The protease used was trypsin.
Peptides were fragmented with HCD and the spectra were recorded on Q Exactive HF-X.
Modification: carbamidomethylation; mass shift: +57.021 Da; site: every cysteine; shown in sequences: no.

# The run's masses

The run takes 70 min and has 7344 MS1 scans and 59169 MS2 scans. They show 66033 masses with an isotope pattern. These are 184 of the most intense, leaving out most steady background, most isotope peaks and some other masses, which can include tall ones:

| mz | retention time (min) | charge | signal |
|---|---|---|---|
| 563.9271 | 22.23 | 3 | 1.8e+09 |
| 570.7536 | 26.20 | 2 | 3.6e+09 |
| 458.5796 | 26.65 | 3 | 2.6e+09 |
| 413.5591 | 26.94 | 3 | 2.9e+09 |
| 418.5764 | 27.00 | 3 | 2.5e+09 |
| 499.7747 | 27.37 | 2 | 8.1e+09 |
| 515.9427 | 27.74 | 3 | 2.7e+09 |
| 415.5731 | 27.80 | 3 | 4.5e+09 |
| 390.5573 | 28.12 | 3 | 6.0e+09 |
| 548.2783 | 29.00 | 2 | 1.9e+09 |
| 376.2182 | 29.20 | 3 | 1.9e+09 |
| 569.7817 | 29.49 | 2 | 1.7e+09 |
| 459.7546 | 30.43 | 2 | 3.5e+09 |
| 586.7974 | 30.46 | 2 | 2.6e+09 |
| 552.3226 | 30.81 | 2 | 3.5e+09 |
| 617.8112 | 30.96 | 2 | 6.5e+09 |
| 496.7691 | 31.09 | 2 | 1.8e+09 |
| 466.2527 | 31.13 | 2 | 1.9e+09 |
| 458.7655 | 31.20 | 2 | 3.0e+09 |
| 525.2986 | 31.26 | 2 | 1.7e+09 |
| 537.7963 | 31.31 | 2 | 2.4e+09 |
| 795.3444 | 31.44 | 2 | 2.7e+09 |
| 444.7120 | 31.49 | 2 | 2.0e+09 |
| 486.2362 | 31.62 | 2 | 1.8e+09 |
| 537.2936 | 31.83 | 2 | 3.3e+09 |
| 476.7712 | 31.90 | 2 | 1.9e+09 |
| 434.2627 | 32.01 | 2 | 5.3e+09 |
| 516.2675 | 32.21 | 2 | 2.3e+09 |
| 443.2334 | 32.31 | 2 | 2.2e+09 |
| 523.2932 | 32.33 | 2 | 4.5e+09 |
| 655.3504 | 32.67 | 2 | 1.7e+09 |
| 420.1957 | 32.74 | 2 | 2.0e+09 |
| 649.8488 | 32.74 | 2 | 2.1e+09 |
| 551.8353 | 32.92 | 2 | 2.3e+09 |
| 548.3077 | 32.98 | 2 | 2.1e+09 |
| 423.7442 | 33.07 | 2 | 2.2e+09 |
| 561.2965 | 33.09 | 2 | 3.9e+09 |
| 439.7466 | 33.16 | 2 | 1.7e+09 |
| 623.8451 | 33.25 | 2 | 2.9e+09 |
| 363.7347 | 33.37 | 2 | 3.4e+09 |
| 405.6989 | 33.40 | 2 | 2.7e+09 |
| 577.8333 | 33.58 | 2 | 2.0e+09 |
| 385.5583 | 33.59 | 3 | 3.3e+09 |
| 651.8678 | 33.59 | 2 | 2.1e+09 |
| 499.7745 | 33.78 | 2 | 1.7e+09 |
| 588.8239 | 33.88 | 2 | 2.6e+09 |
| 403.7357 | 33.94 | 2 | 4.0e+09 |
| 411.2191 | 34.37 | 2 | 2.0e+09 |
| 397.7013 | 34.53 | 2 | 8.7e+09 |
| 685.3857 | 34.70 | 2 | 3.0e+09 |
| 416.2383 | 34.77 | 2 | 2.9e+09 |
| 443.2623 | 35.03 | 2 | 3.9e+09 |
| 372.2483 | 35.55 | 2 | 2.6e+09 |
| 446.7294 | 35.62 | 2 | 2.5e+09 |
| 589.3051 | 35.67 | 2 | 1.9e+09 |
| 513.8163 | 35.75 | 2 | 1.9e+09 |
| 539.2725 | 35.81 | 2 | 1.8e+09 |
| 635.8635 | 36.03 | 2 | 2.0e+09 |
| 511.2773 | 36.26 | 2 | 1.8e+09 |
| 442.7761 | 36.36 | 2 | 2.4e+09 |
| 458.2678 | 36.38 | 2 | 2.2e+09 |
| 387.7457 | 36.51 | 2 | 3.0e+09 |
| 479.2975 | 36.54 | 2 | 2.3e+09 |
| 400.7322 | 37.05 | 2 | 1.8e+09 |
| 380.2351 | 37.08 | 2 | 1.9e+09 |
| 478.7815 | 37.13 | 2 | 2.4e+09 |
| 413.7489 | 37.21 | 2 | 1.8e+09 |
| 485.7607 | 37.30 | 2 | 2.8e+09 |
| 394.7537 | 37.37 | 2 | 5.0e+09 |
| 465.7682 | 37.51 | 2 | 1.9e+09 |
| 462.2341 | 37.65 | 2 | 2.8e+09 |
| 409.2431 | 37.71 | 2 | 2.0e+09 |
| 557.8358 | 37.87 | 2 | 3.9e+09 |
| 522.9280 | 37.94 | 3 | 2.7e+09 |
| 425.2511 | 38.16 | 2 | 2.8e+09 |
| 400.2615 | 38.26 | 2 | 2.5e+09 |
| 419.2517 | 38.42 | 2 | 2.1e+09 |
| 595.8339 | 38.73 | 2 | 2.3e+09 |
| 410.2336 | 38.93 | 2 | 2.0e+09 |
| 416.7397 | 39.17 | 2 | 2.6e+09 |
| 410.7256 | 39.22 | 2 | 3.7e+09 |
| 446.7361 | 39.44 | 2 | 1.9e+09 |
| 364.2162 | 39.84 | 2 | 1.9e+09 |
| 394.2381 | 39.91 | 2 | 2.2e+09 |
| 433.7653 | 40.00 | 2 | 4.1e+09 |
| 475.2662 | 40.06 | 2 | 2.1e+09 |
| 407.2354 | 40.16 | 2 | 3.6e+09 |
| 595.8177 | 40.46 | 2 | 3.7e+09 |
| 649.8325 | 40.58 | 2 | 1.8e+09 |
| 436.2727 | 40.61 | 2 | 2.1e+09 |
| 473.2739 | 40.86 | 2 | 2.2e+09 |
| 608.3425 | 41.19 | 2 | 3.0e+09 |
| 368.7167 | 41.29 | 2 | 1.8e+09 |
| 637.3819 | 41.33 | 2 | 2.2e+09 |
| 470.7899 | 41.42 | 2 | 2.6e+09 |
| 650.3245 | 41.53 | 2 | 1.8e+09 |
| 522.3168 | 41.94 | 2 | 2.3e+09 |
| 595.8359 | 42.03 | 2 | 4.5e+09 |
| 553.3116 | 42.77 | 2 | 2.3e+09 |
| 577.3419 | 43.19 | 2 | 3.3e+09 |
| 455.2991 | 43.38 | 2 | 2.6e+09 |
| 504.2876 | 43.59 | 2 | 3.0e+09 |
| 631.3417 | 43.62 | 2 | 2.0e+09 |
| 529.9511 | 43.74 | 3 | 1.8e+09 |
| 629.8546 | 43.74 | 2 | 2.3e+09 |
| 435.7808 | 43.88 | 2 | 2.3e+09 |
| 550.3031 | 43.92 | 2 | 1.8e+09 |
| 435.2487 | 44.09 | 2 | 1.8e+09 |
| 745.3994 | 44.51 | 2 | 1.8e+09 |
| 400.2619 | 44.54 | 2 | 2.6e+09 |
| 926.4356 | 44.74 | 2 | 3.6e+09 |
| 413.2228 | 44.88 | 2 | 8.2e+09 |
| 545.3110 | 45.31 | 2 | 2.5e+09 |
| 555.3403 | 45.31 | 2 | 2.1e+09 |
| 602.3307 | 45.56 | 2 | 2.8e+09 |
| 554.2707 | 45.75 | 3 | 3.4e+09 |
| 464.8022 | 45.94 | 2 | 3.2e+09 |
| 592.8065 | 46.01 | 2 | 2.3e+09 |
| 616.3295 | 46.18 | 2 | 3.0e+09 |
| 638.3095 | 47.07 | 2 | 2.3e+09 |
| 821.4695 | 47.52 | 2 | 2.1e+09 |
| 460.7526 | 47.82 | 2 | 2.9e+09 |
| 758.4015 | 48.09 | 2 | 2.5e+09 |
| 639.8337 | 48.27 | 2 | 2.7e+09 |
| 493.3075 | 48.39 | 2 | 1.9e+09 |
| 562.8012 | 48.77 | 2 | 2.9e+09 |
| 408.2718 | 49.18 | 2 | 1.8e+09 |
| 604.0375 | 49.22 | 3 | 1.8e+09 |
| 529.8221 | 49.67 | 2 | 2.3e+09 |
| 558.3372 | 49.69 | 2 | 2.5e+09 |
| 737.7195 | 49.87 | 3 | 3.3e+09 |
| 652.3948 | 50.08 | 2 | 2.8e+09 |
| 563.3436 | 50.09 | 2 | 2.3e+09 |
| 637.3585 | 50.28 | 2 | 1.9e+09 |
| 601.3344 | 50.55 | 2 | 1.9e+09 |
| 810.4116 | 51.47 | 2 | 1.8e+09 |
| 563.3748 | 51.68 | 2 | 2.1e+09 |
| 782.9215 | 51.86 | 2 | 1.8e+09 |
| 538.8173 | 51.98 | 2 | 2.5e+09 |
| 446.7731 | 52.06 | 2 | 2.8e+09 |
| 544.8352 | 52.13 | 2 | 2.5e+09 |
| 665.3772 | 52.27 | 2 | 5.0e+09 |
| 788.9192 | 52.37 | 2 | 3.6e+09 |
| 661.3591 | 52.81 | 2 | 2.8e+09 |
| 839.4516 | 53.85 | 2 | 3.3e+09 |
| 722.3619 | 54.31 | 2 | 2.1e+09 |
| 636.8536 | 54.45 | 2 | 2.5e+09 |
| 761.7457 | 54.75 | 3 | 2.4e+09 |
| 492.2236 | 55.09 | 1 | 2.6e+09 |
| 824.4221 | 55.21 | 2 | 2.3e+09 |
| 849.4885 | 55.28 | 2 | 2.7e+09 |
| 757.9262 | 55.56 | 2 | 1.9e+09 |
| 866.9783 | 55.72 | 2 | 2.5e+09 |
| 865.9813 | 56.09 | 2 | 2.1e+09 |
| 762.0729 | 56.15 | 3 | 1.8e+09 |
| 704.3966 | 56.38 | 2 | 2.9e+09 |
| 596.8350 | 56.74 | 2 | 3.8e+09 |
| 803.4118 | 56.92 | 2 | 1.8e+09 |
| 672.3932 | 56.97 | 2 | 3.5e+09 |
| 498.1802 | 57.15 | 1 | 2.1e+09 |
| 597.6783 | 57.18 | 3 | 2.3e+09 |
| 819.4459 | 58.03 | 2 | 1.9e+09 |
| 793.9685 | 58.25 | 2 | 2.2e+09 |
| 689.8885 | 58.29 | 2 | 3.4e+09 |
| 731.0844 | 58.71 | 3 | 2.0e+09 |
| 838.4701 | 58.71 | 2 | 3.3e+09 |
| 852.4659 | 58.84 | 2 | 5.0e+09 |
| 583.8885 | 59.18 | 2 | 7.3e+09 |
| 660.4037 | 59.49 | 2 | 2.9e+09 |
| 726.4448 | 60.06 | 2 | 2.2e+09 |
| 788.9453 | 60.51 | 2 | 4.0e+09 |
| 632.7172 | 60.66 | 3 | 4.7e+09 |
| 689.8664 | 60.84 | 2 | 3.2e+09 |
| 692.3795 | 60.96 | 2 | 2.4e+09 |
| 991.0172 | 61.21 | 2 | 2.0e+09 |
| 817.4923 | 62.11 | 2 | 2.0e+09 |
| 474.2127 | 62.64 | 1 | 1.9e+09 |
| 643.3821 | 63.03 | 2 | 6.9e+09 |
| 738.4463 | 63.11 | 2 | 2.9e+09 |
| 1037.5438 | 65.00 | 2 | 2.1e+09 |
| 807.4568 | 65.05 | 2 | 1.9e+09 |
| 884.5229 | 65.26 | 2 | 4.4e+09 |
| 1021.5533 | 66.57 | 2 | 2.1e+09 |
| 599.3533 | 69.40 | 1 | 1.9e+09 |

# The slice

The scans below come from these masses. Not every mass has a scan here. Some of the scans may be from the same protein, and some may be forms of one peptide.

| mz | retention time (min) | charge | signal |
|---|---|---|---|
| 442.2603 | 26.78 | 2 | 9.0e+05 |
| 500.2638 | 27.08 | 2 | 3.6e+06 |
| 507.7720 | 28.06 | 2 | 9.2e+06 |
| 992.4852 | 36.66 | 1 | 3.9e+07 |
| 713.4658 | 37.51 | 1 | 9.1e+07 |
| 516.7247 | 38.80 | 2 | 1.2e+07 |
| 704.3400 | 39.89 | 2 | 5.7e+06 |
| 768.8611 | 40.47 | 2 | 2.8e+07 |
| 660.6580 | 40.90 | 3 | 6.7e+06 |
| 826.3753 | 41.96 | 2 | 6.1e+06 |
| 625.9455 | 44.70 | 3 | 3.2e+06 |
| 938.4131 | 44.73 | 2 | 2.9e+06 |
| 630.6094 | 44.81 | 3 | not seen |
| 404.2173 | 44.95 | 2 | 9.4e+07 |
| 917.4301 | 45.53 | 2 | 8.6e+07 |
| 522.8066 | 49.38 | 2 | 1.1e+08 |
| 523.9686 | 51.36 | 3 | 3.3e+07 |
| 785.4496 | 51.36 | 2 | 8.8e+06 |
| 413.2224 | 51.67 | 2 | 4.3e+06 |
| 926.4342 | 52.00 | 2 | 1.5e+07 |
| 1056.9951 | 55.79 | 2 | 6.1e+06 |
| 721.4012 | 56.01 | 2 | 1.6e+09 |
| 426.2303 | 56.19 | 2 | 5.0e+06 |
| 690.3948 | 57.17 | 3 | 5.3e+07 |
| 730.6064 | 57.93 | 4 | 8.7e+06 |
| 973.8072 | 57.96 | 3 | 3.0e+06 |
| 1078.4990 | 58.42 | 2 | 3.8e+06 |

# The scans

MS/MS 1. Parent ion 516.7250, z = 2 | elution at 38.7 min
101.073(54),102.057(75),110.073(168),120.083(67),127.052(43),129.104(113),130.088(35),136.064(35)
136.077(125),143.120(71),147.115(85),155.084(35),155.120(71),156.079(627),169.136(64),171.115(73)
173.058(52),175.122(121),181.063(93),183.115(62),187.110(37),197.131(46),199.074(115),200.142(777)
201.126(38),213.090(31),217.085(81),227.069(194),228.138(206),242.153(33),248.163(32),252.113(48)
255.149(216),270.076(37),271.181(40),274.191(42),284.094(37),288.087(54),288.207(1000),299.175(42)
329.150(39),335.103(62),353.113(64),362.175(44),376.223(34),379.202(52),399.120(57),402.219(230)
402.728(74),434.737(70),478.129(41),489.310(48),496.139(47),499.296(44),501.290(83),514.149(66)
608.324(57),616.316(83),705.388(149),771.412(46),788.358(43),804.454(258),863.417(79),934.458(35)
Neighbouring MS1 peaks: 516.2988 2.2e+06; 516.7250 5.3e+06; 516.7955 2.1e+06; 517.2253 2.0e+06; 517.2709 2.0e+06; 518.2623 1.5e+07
Fragment ions: y1 +H at 156.079; y2 +V at 255.149; y3 +F at 402.219; y4 +V at 501.290; y5 +D at 616.316; b2-H2O at 227.069; b3-H2O at 284.094; b4-H2O at 399.120; b5-H2O at 514.149; a1 at 102.057; a2 at 217.085; internal DGD at 288.087; internal DVF at 362.175; immonium H at 110.073; immonium F at 120.083
Matches: {"EDGDDVFVH": "99%"}

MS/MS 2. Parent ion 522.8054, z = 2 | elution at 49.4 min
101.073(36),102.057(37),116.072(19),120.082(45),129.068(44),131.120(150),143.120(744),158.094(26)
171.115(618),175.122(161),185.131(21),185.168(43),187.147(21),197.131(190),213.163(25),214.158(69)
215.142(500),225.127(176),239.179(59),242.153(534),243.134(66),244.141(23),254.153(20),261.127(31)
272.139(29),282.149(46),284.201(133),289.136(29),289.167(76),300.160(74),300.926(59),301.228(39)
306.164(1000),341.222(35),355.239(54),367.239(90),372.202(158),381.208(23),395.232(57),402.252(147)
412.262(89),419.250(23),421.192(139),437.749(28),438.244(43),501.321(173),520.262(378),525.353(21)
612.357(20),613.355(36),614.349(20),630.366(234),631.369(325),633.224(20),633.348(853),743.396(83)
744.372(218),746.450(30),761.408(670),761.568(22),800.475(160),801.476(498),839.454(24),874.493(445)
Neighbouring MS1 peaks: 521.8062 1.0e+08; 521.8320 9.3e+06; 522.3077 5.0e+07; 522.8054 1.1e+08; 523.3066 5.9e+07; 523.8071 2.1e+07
Fragment ions: y1 +R at 175.122; y2 +M at 306.164; y3 +D at 421.192; y4 +V at 520.262; y5 +I at 633.348; y6 +Q at 761.408; y6++ at 381.208; y7 +I at 874.493; y7++ at 437.749; b2 +AV at 171.115; b3 +I at 284.201; b4 +Q at 412.262; y1-NH3 at 158.094; y2-NH3 at 289.136; y6-H2O at 743.396; y6-H2O++ at 372.202; b4-NH3 at 395.232; a2 at 143.120; internal VI-CO at 185.168; internal VI at 213.163; internal IQ-CO at 214.158; internal IQ at 242.153; internal VIQ at 341.222; internal IQI at 355.239; immonium Q at 101.073
Matches: {"AVIQIVDMR": "99%"}
Likely co-fragmented peptide: EIGLEVLNR (2+), giving y2 at 289.167; b3 at 300.160; y3 at 402.252; y4 at 501.321; y5 at 630.366; y7 at 800.475

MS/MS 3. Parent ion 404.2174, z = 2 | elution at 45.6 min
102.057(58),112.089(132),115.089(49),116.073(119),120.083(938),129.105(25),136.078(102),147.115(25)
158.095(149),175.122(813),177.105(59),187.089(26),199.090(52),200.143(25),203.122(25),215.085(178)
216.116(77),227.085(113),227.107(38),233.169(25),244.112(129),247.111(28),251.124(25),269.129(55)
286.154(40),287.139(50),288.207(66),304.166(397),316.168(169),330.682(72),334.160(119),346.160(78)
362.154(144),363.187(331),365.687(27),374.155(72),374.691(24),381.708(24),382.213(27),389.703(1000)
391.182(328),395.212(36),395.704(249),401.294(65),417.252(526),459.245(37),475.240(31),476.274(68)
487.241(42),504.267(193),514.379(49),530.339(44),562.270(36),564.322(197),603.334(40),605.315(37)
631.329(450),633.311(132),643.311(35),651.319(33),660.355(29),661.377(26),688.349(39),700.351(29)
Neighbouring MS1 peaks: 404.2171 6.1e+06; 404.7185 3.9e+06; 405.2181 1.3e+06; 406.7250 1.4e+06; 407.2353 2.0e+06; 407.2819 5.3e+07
Fragment ions: -
Matches: unknown

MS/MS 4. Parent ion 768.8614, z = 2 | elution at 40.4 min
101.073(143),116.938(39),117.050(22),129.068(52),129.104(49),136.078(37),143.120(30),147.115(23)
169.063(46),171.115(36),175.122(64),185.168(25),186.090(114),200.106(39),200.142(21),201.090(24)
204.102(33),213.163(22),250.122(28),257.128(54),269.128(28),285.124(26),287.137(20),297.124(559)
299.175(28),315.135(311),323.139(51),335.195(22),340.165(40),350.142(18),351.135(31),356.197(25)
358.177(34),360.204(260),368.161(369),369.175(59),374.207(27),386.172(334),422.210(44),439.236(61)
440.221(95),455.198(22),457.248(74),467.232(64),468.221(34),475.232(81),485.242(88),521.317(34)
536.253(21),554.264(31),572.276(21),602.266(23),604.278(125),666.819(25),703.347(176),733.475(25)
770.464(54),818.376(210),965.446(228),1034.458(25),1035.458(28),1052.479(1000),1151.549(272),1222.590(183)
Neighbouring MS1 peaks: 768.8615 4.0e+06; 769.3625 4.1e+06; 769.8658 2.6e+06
Fragment ions: y1 +R at 175.122; y3 +GQ at 360.204; y4 +D at 475.232; y5 +E at 604.278; y6 +V at 703.347; y7 +D at 818.376; y8 +F at 965.446; y9 +S at 1052.479; y10 +V at 1151.549; y11 +A at 1222.590; b3 +EGQ at 315.135; b4 +A at 386.172; b5 +V at 485.242; b6 +S at 572.276; y9-NH3 at 1035.458; y12-H2O++ at 666.819; b2-H2O at 169.063; b3-H2O at 297.124; b4-H2O at 368.161; b5-H2O at 467.232; b5-NH3 at 468.221; b6-H2O at 554.264; a3 at 287.137; a4 at 358.177; a5 at 457.248; internal AV-CO at 143.120; internal AV at 171.115; internal GQ at 186.090; internal QA at 200.106; internal GQA at 257.128; internal QAV at 299.175; internal SFD at 350.142; internal GQAV at 356.197; immonium Q at 101.073
Matches: {"EGQAVSFDVEDGQR": "99%"}

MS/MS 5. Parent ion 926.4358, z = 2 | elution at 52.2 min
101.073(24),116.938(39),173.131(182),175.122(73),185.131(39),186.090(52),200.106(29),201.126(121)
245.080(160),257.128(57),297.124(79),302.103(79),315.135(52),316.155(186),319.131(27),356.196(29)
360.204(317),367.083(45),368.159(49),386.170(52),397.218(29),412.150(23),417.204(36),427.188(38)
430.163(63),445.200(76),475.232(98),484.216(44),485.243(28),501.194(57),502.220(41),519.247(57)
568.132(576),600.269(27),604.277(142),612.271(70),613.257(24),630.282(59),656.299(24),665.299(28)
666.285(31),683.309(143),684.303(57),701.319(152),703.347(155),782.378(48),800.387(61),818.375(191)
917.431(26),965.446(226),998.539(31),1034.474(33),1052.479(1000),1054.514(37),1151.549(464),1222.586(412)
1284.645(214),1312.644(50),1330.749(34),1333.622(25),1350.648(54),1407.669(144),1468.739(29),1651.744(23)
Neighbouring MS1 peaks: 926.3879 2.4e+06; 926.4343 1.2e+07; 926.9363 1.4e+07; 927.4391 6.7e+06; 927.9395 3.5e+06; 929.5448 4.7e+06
Compared with scan 4, this peptide measures about 315.15 Da heavier. Shared peaks include that scan's y4, y5, y6, y7, y8, y9, y10 and y11. Moved by the same mass: that scan's b3 to 630.282 (b6 here), b4 to 701.319 (b7 here), b5 to 800.387 (b8 here).
Fragment ions: y1 +R at 175.122; y3 +GQ at 360.204; y4 +D at 475.232; y5 +E at 604.277; y6 +V at 703.347; y7 +D at 818.375; y8 +F at 965.446; y9 +S at 1052.479; y10 +V at 1151.549; y11 +A at 1222.586; y12 +Q at 1350.648; y13 +G at 1407.669; y15 +DE at 1651.744; b2 +SL at 201.126; b3 +D at 316.155; b4 +E at 445.200; b5 +G at 502.220; b6 +Q at 630.282; b7 +A at 701.319; b8 +V at 800.387; y12-NH3 at 1333.622; b4-H2O at 427.188; b6-H2O at 612.271; b6-NH3 at 613.257; b7-H2O at 683.309; b8-H2O at 782.378; a2 at 173.131; a4 at 417.204; prec-H2O++ at 917.431; internal GQ at 186.090; internal QA at 200.106; internal DE at 245.080; internal GQA at 257.128; internal EGQ-H2O at 297.124; internal DEG at 302.103; internal EGQ at 315.135; internal GQAV at 356.196; internal EGQA at 386.170; internal DEGQ at 430.163; immonium Q at 101.073
Matches: {"SLDEGQAVSFDVEDGQR": "99%"}

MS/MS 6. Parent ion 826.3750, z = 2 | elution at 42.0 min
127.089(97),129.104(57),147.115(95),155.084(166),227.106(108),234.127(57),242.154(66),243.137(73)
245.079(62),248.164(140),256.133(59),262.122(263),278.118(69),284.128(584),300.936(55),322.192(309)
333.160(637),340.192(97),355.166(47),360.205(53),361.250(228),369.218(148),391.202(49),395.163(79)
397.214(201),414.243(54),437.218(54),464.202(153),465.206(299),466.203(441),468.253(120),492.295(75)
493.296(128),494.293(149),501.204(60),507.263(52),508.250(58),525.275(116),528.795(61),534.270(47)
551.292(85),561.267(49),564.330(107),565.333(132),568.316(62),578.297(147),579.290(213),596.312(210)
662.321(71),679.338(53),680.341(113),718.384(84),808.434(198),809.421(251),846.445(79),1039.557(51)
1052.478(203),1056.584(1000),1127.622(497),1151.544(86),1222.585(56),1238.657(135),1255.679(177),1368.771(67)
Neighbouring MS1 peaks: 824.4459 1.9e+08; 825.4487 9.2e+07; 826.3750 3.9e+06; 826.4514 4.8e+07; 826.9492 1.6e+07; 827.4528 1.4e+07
Relative to scan 4, this peptide measures about 115.03 Da heavier. Recurring here: that scan's y3, y9, y10 and y11. Moved by the same mass: that scan's b4 to 501.204 (b5 here).
Fragment ions: y3 +GQR at 360.205; y9 at 1052.478; y10 +V at 1151.544; y11 +A at 1222.585; b2 +DE at 245.079; b5 +GQA at 501.204
Matches: {"DEGQAVSFDVEDGQR": "70%"}

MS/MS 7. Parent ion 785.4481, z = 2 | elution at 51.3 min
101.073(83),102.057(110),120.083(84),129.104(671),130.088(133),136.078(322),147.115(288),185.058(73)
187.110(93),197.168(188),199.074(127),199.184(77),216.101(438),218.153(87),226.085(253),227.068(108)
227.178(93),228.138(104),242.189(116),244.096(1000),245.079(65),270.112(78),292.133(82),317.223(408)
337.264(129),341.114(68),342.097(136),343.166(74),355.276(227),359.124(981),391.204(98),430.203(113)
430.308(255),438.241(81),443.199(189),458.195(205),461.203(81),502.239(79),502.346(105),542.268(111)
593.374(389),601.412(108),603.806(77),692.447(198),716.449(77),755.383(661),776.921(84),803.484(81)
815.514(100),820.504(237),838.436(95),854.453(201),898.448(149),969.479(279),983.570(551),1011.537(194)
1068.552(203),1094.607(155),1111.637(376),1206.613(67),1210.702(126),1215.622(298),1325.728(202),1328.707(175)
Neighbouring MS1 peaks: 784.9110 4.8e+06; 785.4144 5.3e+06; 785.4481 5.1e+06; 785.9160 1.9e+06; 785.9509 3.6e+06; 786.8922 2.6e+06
Fragment ions: y1 +K at 147.115; y2 +A at 218.153; y4 +GY at 438.241; y7 +PGY at 755.383; y8 +V at 854.453; y9 +D at 969.479; y10 +V at 1068.552; y11 +F at 1215.622; y12 +I at 1328.707; b2 +KL at 242.189; b3 +I at 355.276; b4 +F at 502.346; b5 +V at 601.412; b6 +D at 716.449; b7 +V at 815.514; y1-H2O at 129.104; y1-NH3 at 130.088; b3-H2O at 337.264; internal GYA at 292.133; immonium F at 120.083; immonium Y at 136.078
Matches: {"KLIFVDVPGYGYAK": "99%"}
Likely co-fragmented peptide: NEDVQYQVYIGLK (2+), giving b2 at 244.096; y3 at 317.223; b3 at 359.124; y4 at 430.308; b4 at 458.195; y5 at 593.374; y6 at 692.447; y7 at 820.504; y8 at 983.570; y9 at 1111.637; y10 at 1210.702; y11 at 1325.728

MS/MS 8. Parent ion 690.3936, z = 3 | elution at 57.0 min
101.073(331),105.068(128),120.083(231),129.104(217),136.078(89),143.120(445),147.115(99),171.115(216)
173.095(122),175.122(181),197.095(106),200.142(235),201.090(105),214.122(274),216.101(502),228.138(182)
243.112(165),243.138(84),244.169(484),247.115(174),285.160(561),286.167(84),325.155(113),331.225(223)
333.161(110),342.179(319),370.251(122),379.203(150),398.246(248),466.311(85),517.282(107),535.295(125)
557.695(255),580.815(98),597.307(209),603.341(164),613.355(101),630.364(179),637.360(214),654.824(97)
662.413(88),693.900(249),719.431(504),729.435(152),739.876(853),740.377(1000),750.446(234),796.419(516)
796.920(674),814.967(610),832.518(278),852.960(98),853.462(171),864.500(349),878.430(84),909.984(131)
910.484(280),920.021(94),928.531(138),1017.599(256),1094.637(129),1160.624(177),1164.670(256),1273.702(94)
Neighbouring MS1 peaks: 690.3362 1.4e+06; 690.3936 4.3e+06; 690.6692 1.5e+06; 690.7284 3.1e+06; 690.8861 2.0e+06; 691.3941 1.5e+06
Fragment ions: y1 +K at 147.115; y2 +P at 244.169; y4 +QY at 535.295; y10 at 1160.624; y10++ at 580.815; y11 +I at 1273.702; y11++ at 637.360; y12++ +L at 693.900; y13++ +L at 750.446; y14++ +E at 814.967; y15++ +V at 864.500; y16++ +Q at 928.531; b2 +VN at 214.122; b3 +Q at 342.179; y1-H2O at 129.104; y4-H2O at 517.282; y16-NH3++ at 920.021; b2-NH3 at 197.095; b3-NH3 at 325.155; immonium Q at 101.073; immonium Y at 136.078
Matches: {"VNQVELLISAVRPDQYPK": "99%"}
Likely co-fragmented peptide: SQFGQLGGGFLLR (2+), giving y1 at 175.122; b2 at 216.101; y7 at 719.431; y8 at 832.518; y10 at 1017.599; y11 at 1164.670

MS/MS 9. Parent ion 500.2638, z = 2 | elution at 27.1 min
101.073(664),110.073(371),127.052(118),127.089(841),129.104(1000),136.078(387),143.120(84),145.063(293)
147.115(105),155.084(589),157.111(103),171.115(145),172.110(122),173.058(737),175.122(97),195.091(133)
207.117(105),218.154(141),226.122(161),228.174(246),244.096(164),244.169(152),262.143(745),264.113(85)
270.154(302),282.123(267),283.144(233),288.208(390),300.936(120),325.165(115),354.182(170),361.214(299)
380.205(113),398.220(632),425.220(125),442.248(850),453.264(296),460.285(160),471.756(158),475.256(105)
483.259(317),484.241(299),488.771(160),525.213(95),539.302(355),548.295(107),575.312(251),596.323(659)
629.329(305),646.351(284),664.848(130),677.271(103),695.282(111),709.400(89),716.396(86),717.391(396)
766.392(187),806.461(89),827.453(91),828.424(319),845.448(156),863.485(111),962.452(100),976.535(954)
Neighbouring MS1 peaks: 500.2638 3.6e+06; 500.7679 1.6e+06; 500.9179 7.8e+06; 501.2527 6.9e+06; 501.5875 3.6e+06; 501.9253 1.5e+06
Fragment ions: y2 +KD at 262.143; y3 +V at 361.214; y4 +V at 460.285; y5 +N(deam) at 575.312; y6 +A at 646.351; y7 +A at 717.391; y8 +Q at 845.448; y9++ +P at 471.756; b2 +GP at 155.084; b3 +Q at 283.144; b4 +A at 354.182; b5 +A at 425.220; y6-NH3 at 629.329; y8-NH3 at 828.424; a2 at 127.089; immonium Q at 101.073
Matches: {"GPQAAN(deam)VVKD": "99%"}

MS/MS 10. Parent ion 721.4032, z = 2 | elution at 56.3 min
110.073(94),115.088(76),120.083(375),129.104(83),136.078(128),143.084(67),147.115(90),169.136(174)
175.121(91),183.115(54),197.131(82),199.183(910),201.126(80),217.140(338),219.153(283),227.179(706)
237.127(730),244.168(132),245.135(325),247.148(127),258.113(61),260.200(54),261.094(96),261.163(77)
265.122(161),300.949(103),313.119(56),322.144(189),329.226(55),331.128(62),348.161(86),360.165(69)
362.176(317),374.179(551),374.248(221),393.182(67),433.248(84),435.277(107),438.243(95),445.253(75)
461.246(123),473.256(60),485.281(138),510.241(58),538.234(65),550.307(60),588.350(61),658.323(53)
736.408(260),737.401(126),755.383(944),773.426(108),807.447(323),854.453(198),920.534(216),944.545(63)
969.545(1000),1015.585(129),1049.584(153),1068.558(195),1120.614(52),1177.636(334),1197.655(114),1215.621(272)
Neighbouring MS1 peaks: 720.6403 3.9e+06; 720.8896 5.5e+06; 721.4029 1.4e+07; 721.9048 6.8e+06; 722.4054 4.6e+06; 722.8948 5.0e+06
Relative to scan 7, the neutral mass is about 128.09 Da lighter. The peaks in common include scan 7's y1, y4, y7, y8, y10 and y11. Shifted by that mass: that scan's b3 to 227.179 (b2 here), b4 to 374.248 (b3 here), b6 to 588.350 (b5 here).
Fragment ions: y1 +K at 147.115; y4 +GYA at 438.243; y6 +GY at 658.323; y7 +P at 755.383; y8 +V at 854.453; y10 +VD at 1068.558; y11 +F at 1215.621; b2 +LI at 227.179; b3 +F at 374.248; b5 +VD at 588.350; y1-H2O at 129.104; y2-NH3 at 201.126; a2 at 199.183; internal FVD at 362.176; internal FVDV at 461.246; internal PGYGY at 538.234; immonium F at 120.083; immonium Y at 136.078
Matches: {"LIFVDVPGYGYAK": "99%"}

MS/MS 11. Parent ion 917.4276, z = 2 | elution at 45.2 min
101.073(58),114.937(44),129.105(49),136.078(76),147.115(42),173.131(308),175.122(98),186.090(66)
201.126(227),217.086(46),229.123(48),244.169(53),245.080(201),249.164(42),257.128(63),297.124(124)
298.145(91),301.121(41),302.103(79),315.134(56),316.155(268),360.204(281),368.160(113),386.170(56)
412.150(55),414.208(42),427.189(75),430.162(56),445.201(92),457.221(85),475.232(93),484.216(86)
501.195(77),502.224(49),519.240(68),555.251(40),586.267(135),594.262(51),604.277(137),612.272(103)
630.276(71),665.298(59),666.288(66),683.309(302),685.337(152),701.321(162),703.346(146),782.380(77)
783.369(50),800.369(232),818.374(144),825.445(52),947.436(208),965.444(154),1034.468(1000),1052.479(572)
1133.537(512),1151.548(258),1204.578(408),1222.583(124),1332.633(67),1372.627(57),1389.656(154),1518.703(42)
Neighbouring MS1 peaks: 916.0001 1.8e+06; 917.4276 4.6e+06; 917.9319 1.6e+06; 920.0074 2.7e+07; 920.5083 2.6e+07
Fragment ions: y1 +R at 175.122; y3 +GQ at 360.204; y4 +D at 475.232; y5 +E at 604.277; y6 +V at 703.346; y7 +D at 818.374; y8 +F at 965.444; y9 +S(-h2o) at 1034.468; y10 +V at 1133.537; y11 +A at 1204.578; y12 +Q at 1332.633; y13 +G at 1389.656; y14 +E at 1518.703; b2 +SL at 201.126; b3 +D at 316.155; b4 +E at 445.201; b5 +G at 502.224; b6 +Q at 630.276; b7 +A at 701.321; y4-H2O at 457.221; y5-H2O at 586.267; y6-H2O at 685.337; y7-H2O at 800.369; y8-H2O at 947.436; y13-NH3 at 1372.627; b3-H2O at 298.145; b4-H2O at 427.189; b5-H2O at 484.216; b6-H2O at 612.272; b7-H2O at 683.309; b8-H2O at 782.380; b8-NH3 at 783.369; a2 at 173.131; internal GQ at 186.090; internal DE-CO at 217.086; internal LD at 229.123; internal DE at 245.080; internal GQA at 257.128; internal EGQ-H2O at 297.124; internal DGQ at 301.121; internal DEG at 302.103; internal EGQ at 315.134; internal EGQA at 386.170; internal DEGQ at 430.162; immonium Q at 101.073
Matches: {"SLDEGQAVS(-h2o)FDVEDGQR": "45%", "SLDEGQAVSFD(-h2o)VEDGQR": "25%", "SLDEGQAVSFDVED(-h2o)GQR": "5%"}
The fragments leave the site open.

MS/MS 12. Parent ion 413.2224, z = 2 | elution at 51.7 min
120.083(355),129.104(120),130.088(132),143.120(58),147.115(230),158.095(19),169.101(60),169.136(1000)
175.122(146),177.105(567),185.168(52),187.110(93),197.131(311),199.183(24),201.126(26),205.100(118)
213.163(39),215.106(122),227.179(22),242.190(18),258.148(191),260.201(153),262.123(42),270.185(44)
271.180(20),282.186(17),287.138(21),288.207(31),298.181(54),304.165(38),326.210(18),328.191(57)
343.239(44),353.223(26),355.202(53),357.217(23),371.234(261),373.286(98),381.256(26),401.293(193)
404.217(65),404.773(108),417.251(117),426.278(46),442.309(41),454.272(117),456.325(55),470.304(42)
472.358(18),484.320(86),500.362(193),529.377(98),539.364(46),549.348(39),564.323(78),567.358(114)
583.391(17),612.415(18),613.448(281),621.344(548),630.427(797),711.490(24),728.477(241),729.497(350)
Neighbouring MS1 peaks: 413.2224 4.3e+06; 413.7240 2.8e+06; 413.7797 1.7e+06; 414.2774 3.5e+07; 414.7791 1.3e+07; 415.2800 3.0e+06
Fragment ions: y1 +R at 175.122; y2 +E at 304.165; y3 +I at 417.251; y4 +F at 564.323; y5 +G at 621.344; b2 +GF at 205.100; b3 +G at 262.123; y1-NH3 at 158.095; y2-NH3 at 287.138; a2 at 177.105; prec-H2O++ at 404.217; immonium F at 120.083
Matches: {"GFGFIER": "98%"}

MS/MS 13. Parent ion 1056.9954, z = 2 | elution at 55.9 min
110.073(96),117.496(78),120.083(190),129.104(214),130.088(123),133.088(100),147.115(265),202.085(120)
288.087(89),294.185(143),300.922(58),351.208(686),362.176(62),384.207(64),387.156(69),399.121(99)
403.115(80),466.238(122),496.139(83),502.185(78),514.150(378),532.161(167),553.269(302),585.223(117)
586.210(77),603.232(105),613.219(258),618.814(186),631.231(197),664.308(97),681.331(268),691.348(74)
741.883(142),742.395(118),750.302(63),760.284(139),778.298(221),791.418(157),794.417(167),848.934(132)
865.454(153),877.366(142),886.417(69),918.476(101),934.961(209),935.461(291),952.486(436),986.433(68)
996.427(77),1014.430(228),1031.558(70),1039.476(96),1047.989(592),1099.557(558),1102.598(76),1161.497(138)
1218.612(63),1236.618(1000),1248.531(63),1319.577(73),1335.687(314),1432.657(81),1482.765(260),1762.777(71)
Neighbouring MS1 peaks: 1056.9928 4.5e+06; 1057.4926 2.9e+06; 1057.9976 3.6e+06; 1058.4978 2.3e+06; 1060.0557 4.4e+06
Compared with scan 1, this peptide measures about 1080.54 Da heavier. Moved by the same mass: scan 1's y1 to 1236.618 (y11 here), y2 to 1335.687 (y12 here), y3 to 1482.765 (y13 here).
Fragment ions: y1 +K at 147.115; y2 +F at 294.185; y3 +G at 351.208; y4 +D at 466.238; y5 +S at 553.269; y6 +Q at 681.331; y7 +I at 794.417; y8 +A at 865.454; y9 +S at 952.486; y10 +F at 1099.557; y11 +H at 1236.618; y11++ at 618.814; y12 +V at 1335.687; y13 +F at 1482.765; y13++ at 741.883; y14++ +V at 791.418; y15++ +D at 848.934; y17++ +GD at 934.961; b5 at 532.161; b6 +V at 631.231; b7 +F at 778.298; b8 +V at 877.366; b9 +H at 1014.430; b10 +F at 1161.497; b11 +S at 1248.531; b12 +A at 1319.577; b13 +I at 1432.657; b16 +QSD at 1762.777; y1-H2O at 129.104; y1-NH3 at 130.088; y6-NH3 at 664.308; y9-NH3 at 935.461; y11-H2O at 1218.612; b4-H2O at 399.121; b5-H2O at 514.150; b6-H2O at 613.219; b7-H2O at 760.284; b9-H2O at 996.427; a6 at 603.232; a7 at 750.302; a9 at 986.433; prec-H2O++ at 1047.989; internal DGD at 288.087; internal DVF at 362.176; internal FVH at 384.207; internal GDDV at 387.156; internal DGDD at 403.115; immonium H at 110.073; immonium F at 120.083
Matches: {"EDGDDVFVHFSAIQSDGFK": "99%"}

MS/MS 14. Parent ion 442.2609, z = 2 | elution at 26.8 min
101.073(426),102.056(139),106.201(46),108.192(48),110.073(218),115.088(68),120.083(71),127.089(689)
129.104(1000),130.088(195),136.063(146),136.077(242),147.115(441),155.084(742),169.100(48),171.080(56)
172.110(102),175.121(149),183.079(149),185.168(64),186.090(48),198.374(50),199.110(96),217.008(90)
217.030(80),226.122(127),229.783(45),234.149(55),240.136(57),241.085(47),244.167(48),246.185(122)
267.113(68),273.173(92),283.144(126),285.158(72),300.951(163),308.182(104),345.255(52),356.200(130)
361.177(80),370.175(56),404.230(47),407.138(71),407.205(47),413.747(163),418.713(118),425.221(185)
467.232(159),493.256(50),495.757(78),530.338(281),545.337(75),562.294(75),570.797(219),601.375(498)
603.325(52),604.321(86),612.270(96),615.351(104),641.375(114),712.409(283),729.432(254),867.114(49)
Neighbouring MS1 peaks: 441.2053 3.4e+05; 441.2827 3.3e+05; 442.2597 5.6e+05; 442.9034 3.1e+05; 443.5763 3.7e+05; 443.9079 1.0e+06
Against scan 9, the neutral mass is about 116.01 Da lighter. Shared peaks include scan 9's b2, b3 and b5. Moved by the same mass, divided by the ion's charge: that scan's y6 to 530.338 (y5 here), y7 to 601.375 (y6 here), y8 to 729.432 (y7 here), y9++ to 413.747 (y8++ here).
Fragment ions: y1 +K at 147.115; y2 +V at 246.185; y3 +V at 345.255; y5 +AN at 530.338; y6 +A at 601.375; y7 +Q at 729.432; y8++ +P at 413.747; b2 +GP at 155.084; b3 +Q at 283.144; b5 +AA at 425.221; y1-H2O at 129.104; y1-NH3 at 130.088; y7-NH3 at 712.409; b5-H2O at 407.205; a2 at 127.089; internal AN at 186.090; internal PQ at 226.122; internal ANV at 285.158; internal AANV at 356.200; immonium Q at 101.073
Matches: {"GPQAANVVK": "99%"}

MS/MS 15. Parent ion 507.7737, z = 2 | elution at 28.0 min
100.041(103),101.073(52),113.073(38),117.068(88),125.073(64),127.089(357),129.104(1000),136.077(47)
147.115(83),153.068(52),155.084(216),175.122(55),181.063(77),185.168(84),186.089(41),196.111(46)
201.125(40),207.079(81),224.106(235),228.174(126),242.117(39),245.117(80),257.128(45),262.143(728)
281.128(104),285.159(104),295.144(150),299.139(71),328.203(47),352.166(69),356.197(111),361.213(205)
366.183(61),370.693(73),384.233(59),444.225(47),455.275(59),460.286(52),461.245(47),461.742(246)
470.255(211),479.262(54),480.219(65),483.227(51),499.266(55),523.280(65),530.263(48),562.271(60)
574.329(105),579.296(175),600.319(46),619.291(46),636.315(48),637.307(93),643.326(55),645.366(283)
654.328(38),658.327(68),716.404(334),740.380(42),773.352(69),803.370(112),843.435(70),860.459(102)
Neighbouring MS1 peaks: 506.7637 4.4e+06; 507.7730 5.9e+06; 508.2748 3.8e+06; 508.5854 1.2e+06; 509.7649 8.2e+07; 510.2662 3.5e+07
Fragment ions: -
Matches: unidentified

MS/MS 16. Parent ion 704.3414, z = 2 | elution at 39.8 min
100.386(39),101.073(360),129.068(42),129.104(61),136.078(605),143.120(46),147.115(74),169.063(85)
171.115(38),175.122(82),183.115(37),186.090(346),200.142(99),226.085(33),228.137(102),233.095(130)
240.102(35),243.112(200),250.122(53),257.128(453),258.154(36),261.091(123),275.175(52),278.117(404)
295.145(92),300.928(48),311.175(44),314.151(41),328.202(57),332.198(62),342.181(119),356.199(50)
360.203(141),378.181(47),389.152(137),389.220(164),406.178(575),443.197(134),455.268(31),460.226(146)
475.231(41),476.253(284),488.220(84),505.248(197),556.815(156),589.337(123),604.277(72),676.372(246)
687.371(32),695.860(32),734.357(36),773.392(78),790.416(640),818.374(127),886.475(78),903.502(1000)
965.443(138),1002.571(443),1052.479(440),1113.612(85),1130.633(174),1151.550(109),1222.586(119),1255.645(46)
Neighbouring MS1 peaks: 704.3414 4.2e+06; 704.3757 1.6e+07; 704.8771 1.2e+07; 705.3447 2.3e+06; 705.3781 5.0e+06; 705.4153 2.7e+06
Compared with scan 4, this peptide measures about 129.04 Da lighter. The peaks in common include scan 4's y3, y4, y5, y7, y8, y9, y10 and y11. Moved by the same mass: that scan's b3 to 186.090 (b2 here), b4 to 257.128 (b3 here), b5 to 356.199 (b4 here).
Fragment ions: y1 +R at 175.122; y3 +GQ at 360.203; y4 +D at 475.231; y5 +E at 604.277; y7 +DV at 818.374; y8 +F at 965.443; y9 +S at 1052.479; y10 +V at 1151.550; y11 +A at 1222.586; b2 +GQ at 186.090; b3 +A at 257.128; b4 +V at 356.199; b2-NH3 at 169.063; b3-NH3 at 240.102; a4 at 328.202; immonium Q at 101.073
Matches: {"GQAVSFDVEDGQR": "99%"}

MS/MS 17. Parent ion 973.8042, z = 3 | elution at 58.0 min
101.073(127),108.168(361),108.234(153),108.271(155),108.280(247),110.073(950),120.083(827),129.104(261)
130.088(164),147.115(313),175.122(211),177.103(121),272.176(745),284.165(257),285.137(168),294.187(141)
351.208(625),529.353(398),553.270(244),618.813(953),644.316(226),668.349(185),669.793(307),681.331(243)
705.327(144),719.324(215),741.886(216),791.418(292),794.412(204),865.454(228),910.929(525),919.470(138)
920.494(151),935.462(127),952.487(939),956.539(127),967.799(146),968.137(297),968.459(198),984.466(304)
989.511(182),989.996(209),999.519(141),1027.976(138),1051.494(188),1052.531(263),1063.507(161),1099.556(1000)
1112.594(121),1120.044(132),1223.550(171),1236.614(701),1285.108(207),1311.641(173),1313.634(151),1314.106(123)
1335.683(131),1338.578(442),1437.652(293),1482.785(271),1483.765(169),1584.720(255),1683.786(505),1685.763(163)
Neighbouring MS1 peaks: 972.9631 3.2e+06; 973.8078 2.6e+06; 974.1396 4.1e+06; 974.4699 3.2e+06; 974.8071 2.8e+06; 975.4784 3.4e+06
Compared with scan 13, this peptide measures about 806.41 Da heavier. Recurring here: that scan's y8, y9, y10, y11, y11++, y12, y13++ and y14++. Moved by the same mass: scan 13's b5 to 1338.578 (b12 here), b6 to 1437.652 (b13 here), b7 to 1584.720 (b14 here), b8 to 1683.786 (b15 here).
Fragment ions: y1 +K at 147.115; y2 +F at 294.187; y3 +G at 351.208; y5 +SD at 553.270; y6 +Q at 681.331; y7 +I at 794.412; y8 +A at 865.454; y9 +S at 952.487; y10 +F at 1099.556; y11 +H at 1236.614; y11++ at 618.813; y12 +V at 1335.683; y12++ at 668.349; y13++ +F at 741.886; y14++ +V at 791.418; b9 at 1051.494; b11 +GD at 1223.550; b12 +D at 1338.578; b12++ at 669.793; b13 +V at 1437.652; b13++ at 719.324; b14 +F at 1584.720; b15 +V at 1683.786; b16++ +H at 910.929; b17++ +F at 984.466; b18++ +S at 1027.976; b19++ +A at 1063.507; b20++ +I at 1120.044; b23++ +QSD at 1285.108; y1-H2O at 129.104; y1-NH3 at 130.088; y9-NH3 at 935.462; a2 at 177.103; prec-H2O+++ at 967.799; prec-NH3+++ at 968.137; internal HF at 285.137; immonium Q at 101.073; immonium H at 110.073; immonium F at 120.083
Matches: {"GFGFIEREDGDDVFVHFSAIQSDGFK": "99%"}

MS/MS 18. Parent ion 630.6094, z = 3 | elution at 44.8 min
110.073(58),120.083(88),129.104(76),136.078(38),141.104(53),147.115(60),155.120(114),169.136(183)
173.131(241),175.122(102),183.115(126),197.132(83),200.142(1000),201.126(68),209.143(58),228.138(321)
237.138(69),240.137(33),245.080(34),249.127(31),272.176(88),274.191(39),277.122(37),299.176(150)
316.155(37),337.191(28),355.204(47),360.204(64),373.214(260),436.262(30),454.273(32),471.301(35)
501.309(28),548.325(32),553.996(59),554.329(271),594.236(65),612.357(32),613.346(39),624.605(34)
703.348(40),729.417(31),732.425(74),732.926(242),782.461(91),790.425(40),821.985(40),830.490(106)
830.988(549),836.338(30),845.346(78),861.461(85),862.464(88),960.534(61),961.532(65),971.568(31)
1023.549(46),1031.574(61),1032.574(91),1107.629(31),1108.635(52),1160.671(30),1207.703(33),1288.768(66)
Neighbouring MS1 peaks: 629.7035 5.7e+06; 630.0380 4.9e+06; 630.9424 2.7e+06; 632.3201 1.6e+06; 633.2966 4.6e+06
Fragment ions: y1 +R at 175.122; y3 +GQ at 360.204; y6 +VED at 703.348; y15++ at 845.346; b2 +SL at 201.126; b3 +D at 316.155; y15-H2O++ at 836.338; b2-H2O at 183.115; a2 at 173.131; prec-H2O+++ at 624.605; immonium F at 120.083
Matches: {"SLDEGQAVSFDVEDGQR and a calcium ion in place of two protons (+37.947 Da), position not fixed by the fragments": "30%"}

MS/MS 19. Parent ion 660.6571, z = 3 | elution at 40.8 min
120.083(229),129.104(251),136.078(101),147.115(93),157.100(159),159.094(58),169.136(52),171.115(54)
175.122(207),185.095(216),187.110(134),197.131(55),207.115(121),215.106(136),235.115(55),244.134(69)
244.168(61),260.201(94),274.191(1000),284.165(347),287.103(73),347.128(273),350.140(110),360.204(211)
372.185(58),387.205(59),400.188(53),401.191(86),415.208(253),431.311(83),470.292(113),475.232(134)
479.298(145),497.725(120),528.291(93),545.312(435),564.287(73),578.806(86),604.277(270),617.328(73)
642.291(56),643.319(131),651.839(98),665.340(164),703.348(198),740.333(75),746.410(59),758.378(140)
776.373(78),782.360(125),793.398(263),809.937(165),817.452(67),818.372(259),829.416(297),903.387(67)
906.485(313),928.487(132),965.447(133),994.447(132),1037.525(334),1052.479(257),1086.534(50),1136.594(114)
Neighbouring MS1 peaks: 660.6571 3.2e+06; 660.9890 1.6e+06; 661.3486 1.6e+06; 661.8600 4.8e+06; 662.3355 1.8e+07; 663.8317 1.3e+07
Against scan 5, this peptide measures about 128.09 Da heavier. Recurring here: scan 5's y1, y3, y4, y5, y6, y7, y8 and y9. Shifted by that mass: scan 5's b6 to 758.378 (b7 here), b7 to 829.416 (b8 here), b8 to 928.487 (b9 here).
Fragment ions: y1 +R at 175.122; y3 +GQ at 360.204; y4 +D at 475.232; y5 +E at 604.277; y6 +V at 703.348; y7 +D at 818.372; y8 +F at 965.447; y9 +S at 1052.479; b7 at 758.378; b8 +A at 829.416; b8++ at 415.208; b9 +V at 928.487; internal SFD at 350.140; immonium F at 120.083
Matches: {"KSLDEGQAVSFDVEDGQR": "99%"}

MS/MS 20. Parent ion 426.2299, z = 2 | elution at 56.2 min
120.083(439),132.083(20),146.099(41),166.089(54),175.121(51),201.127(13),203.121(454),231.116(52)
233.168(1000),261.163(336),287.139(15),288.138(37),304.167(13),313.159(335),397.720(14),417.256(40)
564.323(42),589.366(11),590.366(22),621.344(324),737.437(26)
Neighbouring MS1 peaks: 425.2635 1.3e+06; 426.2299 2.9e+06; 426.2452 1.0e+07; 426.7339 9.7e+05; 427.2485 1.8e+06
Relative to scan 12, the neutral mass is about 26.01 Da heavier. The peaks in common include scan 12's y1, y2, y3, y4 and y5. Shifted by that mass: scan 12's b2 to 231.116, b3 to 288.138.
Fragment ions: y1 +R at 175.121; y2 +E at 304.167; y3 +I at 417.256; y4 +F at 564.323; y5 +G at 621.344; b2 +(+26)-GF at 231.116; b3 +G at 288.138; y2-NH3 at 287.139; a2 at 203.121; internal FI-CO at 233.168; internal FI at 261.163; immonium F at 120.083
Matches: {"(+26)-GFGFIER": "70%"}

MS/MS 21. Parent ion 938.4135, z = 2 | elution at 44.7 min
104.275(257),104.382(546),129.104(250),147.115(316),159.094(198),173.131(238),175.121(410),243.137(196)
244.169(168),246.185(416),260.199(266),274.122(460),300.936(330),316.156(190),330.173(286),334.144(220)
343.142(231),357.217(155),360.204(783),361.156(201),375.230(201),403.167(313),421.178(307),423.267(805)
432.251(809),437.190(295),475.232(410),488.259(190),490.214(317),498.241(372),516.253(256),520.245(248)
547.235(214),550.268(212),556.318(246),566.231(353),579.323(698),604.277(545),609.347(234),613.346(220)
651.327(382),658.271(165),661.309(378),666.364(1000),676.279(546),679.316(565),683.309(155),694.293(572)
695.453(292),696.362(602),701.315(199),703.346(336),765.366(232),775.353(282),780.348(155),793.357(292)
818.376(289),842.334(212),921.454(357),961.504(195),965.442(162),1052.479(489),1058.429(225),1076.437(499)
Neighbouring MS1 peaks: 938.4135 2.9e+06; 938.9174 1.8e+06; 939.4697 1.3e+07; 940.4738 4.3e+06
Compared with scan 5, this peptide measures about 23.96 Da heavier. The peaks in common include that scan's y1, y3, y4, y5, y6, y7, y8 and y9.
Fragment ions: y1 +R at 175.121; y3 +GQ at 360.204; y4 +D at 475.232; y5 +E at 604.277; y6 +V at 703.346; y7 +D at 818.376; y8 +F at 965.442; y9 +S at 1052.479; b3 +SLD at 316.156; a2 at 173.131
Matches: {"SLDEGQAVSFDVEDGQR with an aluminium ion in place of three protons (+23.958 Da); the site is not settled": "90%"}

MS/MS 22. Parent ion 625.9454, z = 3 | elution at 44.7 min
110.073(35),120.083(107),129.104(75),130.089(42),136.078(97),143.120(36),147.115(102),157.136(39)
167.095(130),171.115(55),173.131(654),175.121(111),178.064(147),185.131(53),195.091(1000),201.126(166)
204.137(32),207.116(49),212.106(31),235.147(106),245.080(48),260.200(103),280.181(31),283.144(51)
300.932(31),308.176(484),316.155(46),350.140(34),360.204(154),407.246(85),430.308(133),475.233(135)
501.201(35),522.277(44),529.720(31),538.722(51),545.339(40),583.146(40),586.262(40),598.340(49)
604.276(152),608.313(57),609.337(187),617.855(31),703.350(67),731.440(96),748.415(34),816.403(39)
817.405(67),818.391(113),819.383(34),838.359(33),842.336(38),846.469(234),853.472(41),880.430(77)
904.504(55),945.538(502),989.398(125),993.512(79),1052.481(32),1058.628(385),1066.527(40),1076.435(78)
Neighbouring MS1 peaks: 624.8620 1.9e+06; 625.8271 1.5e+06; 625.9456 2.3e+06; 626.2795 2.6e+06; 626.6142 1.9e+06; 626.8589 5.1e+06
The same neutral mass as scan 21, at another charge and at about the same time. A modification may sit on another residue here, which would move the fragments between the two sites. Recurring here: scan 21's b3, y1, y3, y4, y5 and y6.
Fragment ions: y1 +R at 175.121; y3 +GQ at 360.204; y4 +D at 475.233; y5 +E at 604.276; y6 +V at 703.350; y7 +D(al) at 842.336; y8 +F at 989.398; y9 +S at 1076.435; y9++ at 538.722; y15++ at 838.359; b2 +SL at 201.126; b3 +D at 316.155; y5-H2O at 586.262; y9-H2O++ at 529.720; a2 at 173.131; immonium F at 120.083
Matches: {"SLDEGQAVSFDVEDGQR with an aluminium ion in place of three protons (+23.958 Da) (unlocalised)": "90%"}

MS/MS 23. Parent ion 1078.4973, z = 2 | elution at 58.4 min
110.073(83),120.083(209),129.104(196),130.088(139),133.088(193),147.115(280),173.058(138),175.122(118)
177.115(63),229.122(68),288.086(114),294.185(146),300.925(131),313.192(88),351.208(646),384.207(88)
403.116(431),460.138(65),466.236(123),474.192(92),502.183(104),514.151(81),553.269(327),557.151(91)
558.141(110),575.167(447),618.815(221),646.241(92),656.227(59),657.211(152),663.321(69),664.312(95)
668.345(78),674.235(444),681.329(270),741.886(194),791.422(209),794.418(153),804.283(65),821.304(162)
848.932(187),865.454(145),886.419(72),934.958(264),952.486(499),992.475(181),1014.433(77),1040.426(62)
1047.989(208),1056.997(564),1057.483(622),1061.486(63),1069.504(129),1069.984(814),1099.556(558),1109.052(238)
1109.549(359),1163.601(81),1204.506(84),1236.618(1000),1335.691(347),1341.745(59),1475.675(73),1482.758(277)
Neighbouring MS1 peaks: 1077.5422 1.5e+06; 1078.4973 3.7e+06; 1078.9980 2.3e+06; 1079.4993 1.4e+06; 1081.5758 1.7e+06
Compared with scan 13, this peptide measures about 43.00 Da heavier. Recurring here: that scan's y11, y11++, y12, y13, y13++, y14++, y15++ and y17++. Shifted by that mass: that scan's b5 to 575.167, b6 to 674.235, b7 to 821.304, b10 to 1204.506, b13 to 1475.675.
Fragment ions: y1 +K at 147.115; y2 +F at 294.185; y3 +G at 351.208; y4 +D at 466.236; y5 +S at 553.269; y6 +Q at 681.329; y7 +I at 794.418; y8 +A at 865.454; y9 +S at 952.486; y10 +F at 1099.556; y11 +H at 1236.618; y11++ at 618.815; y12 +V at 1335.691; y12++ at 668.345; y13 +F at 1482.758; y13++ at 741.886; y14++ +V at 791.422; y15++ +D at 848.932; y17++ +GD at 934.958; y18++ +D at 992.475; b1 +(carb)-E at 173.058; b2 +D at 288.086; b4 +GD at 460.138; b5 +D at 575.167; b6 +V at 674.235; b7 +F at 821.304; b10 +VHF at 1204.506; b13 +SAI at 1475.675; y1-H2O at 129.104; y1-NH3 at 130.088; y6-H2O at 663.321; b5-H2O at 557.151; b6-H2O at 656.227; a6 at 646.241; prec-NH3++ at 1069.984; internal AIQ at 313.192; internal FVH at 384.207; internal DGDD at 403.116; immonium H at 110.073; immonium F at 120.083
Matches: {"(carb)-EDGDDVFVHFSAIQSDGFK": "90%"}

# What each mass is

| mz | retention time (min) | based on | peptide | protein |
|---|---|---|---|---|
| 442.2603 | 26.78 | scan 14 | GPQAANVVK | cspC |
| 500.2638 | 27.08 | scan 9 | GPQAAN(deam)VVKD | cspC |
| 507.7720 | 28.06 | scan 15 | not assigned | - |
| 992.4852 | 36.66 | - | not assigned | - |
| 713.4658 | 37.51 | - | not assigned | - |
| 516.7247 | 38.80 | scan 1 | EDGDDVFVH | cspC |
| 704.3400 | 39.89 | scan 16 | GQAVSFDVEDGQR | cspC |
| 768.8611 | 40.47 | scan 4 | EGQAVSFDVEDGQR | cspC |
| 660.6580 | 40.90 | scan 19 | KSLDEGQAVSFDVEDGQR | cspC |
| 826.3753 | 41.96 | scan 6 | DEGQAVSFDVEDGQR (uncertain) | cspC, if the peptide is right |
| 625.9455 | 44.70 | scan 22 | SLDEGQAVSFDVEDGQR, carrying an aluminium ion in place of three protons (+23.958 Da) at an undetermined site | cspC |
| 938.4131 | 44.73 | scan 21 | SLDEGQAVSFDVEDGQR and an aluminium ion in place of three protons (+23.958 Da), position not fixed by the fragments | cspC |
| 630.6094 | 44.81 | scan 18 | SLDEGQAVSFDVEDGQR plus a calcium ion in place of two protons (+37.947 Da), site not determined (only a guess) | cspC, if the peptide is right |
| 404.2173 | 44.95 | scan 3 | not assigned | - |
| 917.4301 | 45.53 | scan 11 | SLDEGQAVS(-h2o)FDVEDGQR (only a guess) | cspC, if the peptide is right |
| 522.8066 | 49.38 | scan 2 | AVIQIVDMR | engB |
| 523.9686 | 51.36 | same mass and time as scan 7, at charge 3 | KLIFVDVPGYGYAK | engB |
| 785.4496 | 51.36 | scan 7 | KLIFVDVPGYGYAK | engB |
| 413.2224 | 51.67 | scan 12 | GFGFIER | cspC |
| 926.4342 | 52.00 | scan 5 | SLDEGQAVSFDVEDGQR | cspC |
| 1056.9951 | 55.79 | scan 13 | EDGDDVFVHFSAIQSDGFK | cspC |
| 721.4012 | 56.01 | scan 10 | LIFVDVPGYGYAK | engB |
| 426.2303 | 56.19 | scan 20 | (+26)-GFGFIER (uncertain) | cspC, if the peptide is right |
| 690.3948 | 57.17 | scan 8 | VNQVELLISAVRPDQYPK | engB |
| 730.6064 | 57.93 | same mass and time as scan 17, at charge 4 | GFGFIEREDGDDVFVHFSAIQSDGFK | cspC |
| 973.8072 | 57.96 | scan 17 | GFGFIEREDGDDVFVHFSAIQSDGFK | cspC |
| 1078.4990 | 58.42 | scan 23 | (carb)-EDGDDVFVHFSAIQSDGFK | cspC |

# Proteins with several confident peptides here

- Scans 1, 4, 5, 9, 12, 13, 14, 16, 17, 19, 21, 22 and 23: 10 peptides of Cold-shock protein (cspC, A0A1D2KNC0). These scans cover residues 14-66 of its 66 residues. Scans 6, 11, 18 and 20 may belong here too.
- Scans 2, 7, 8 and 10: 4 peptides of Probable GTP-binding protein EngB (engB, A0A1D2KQB9). These scans cover residues 3-20, 70-83 and 108-116 of its 193 residues.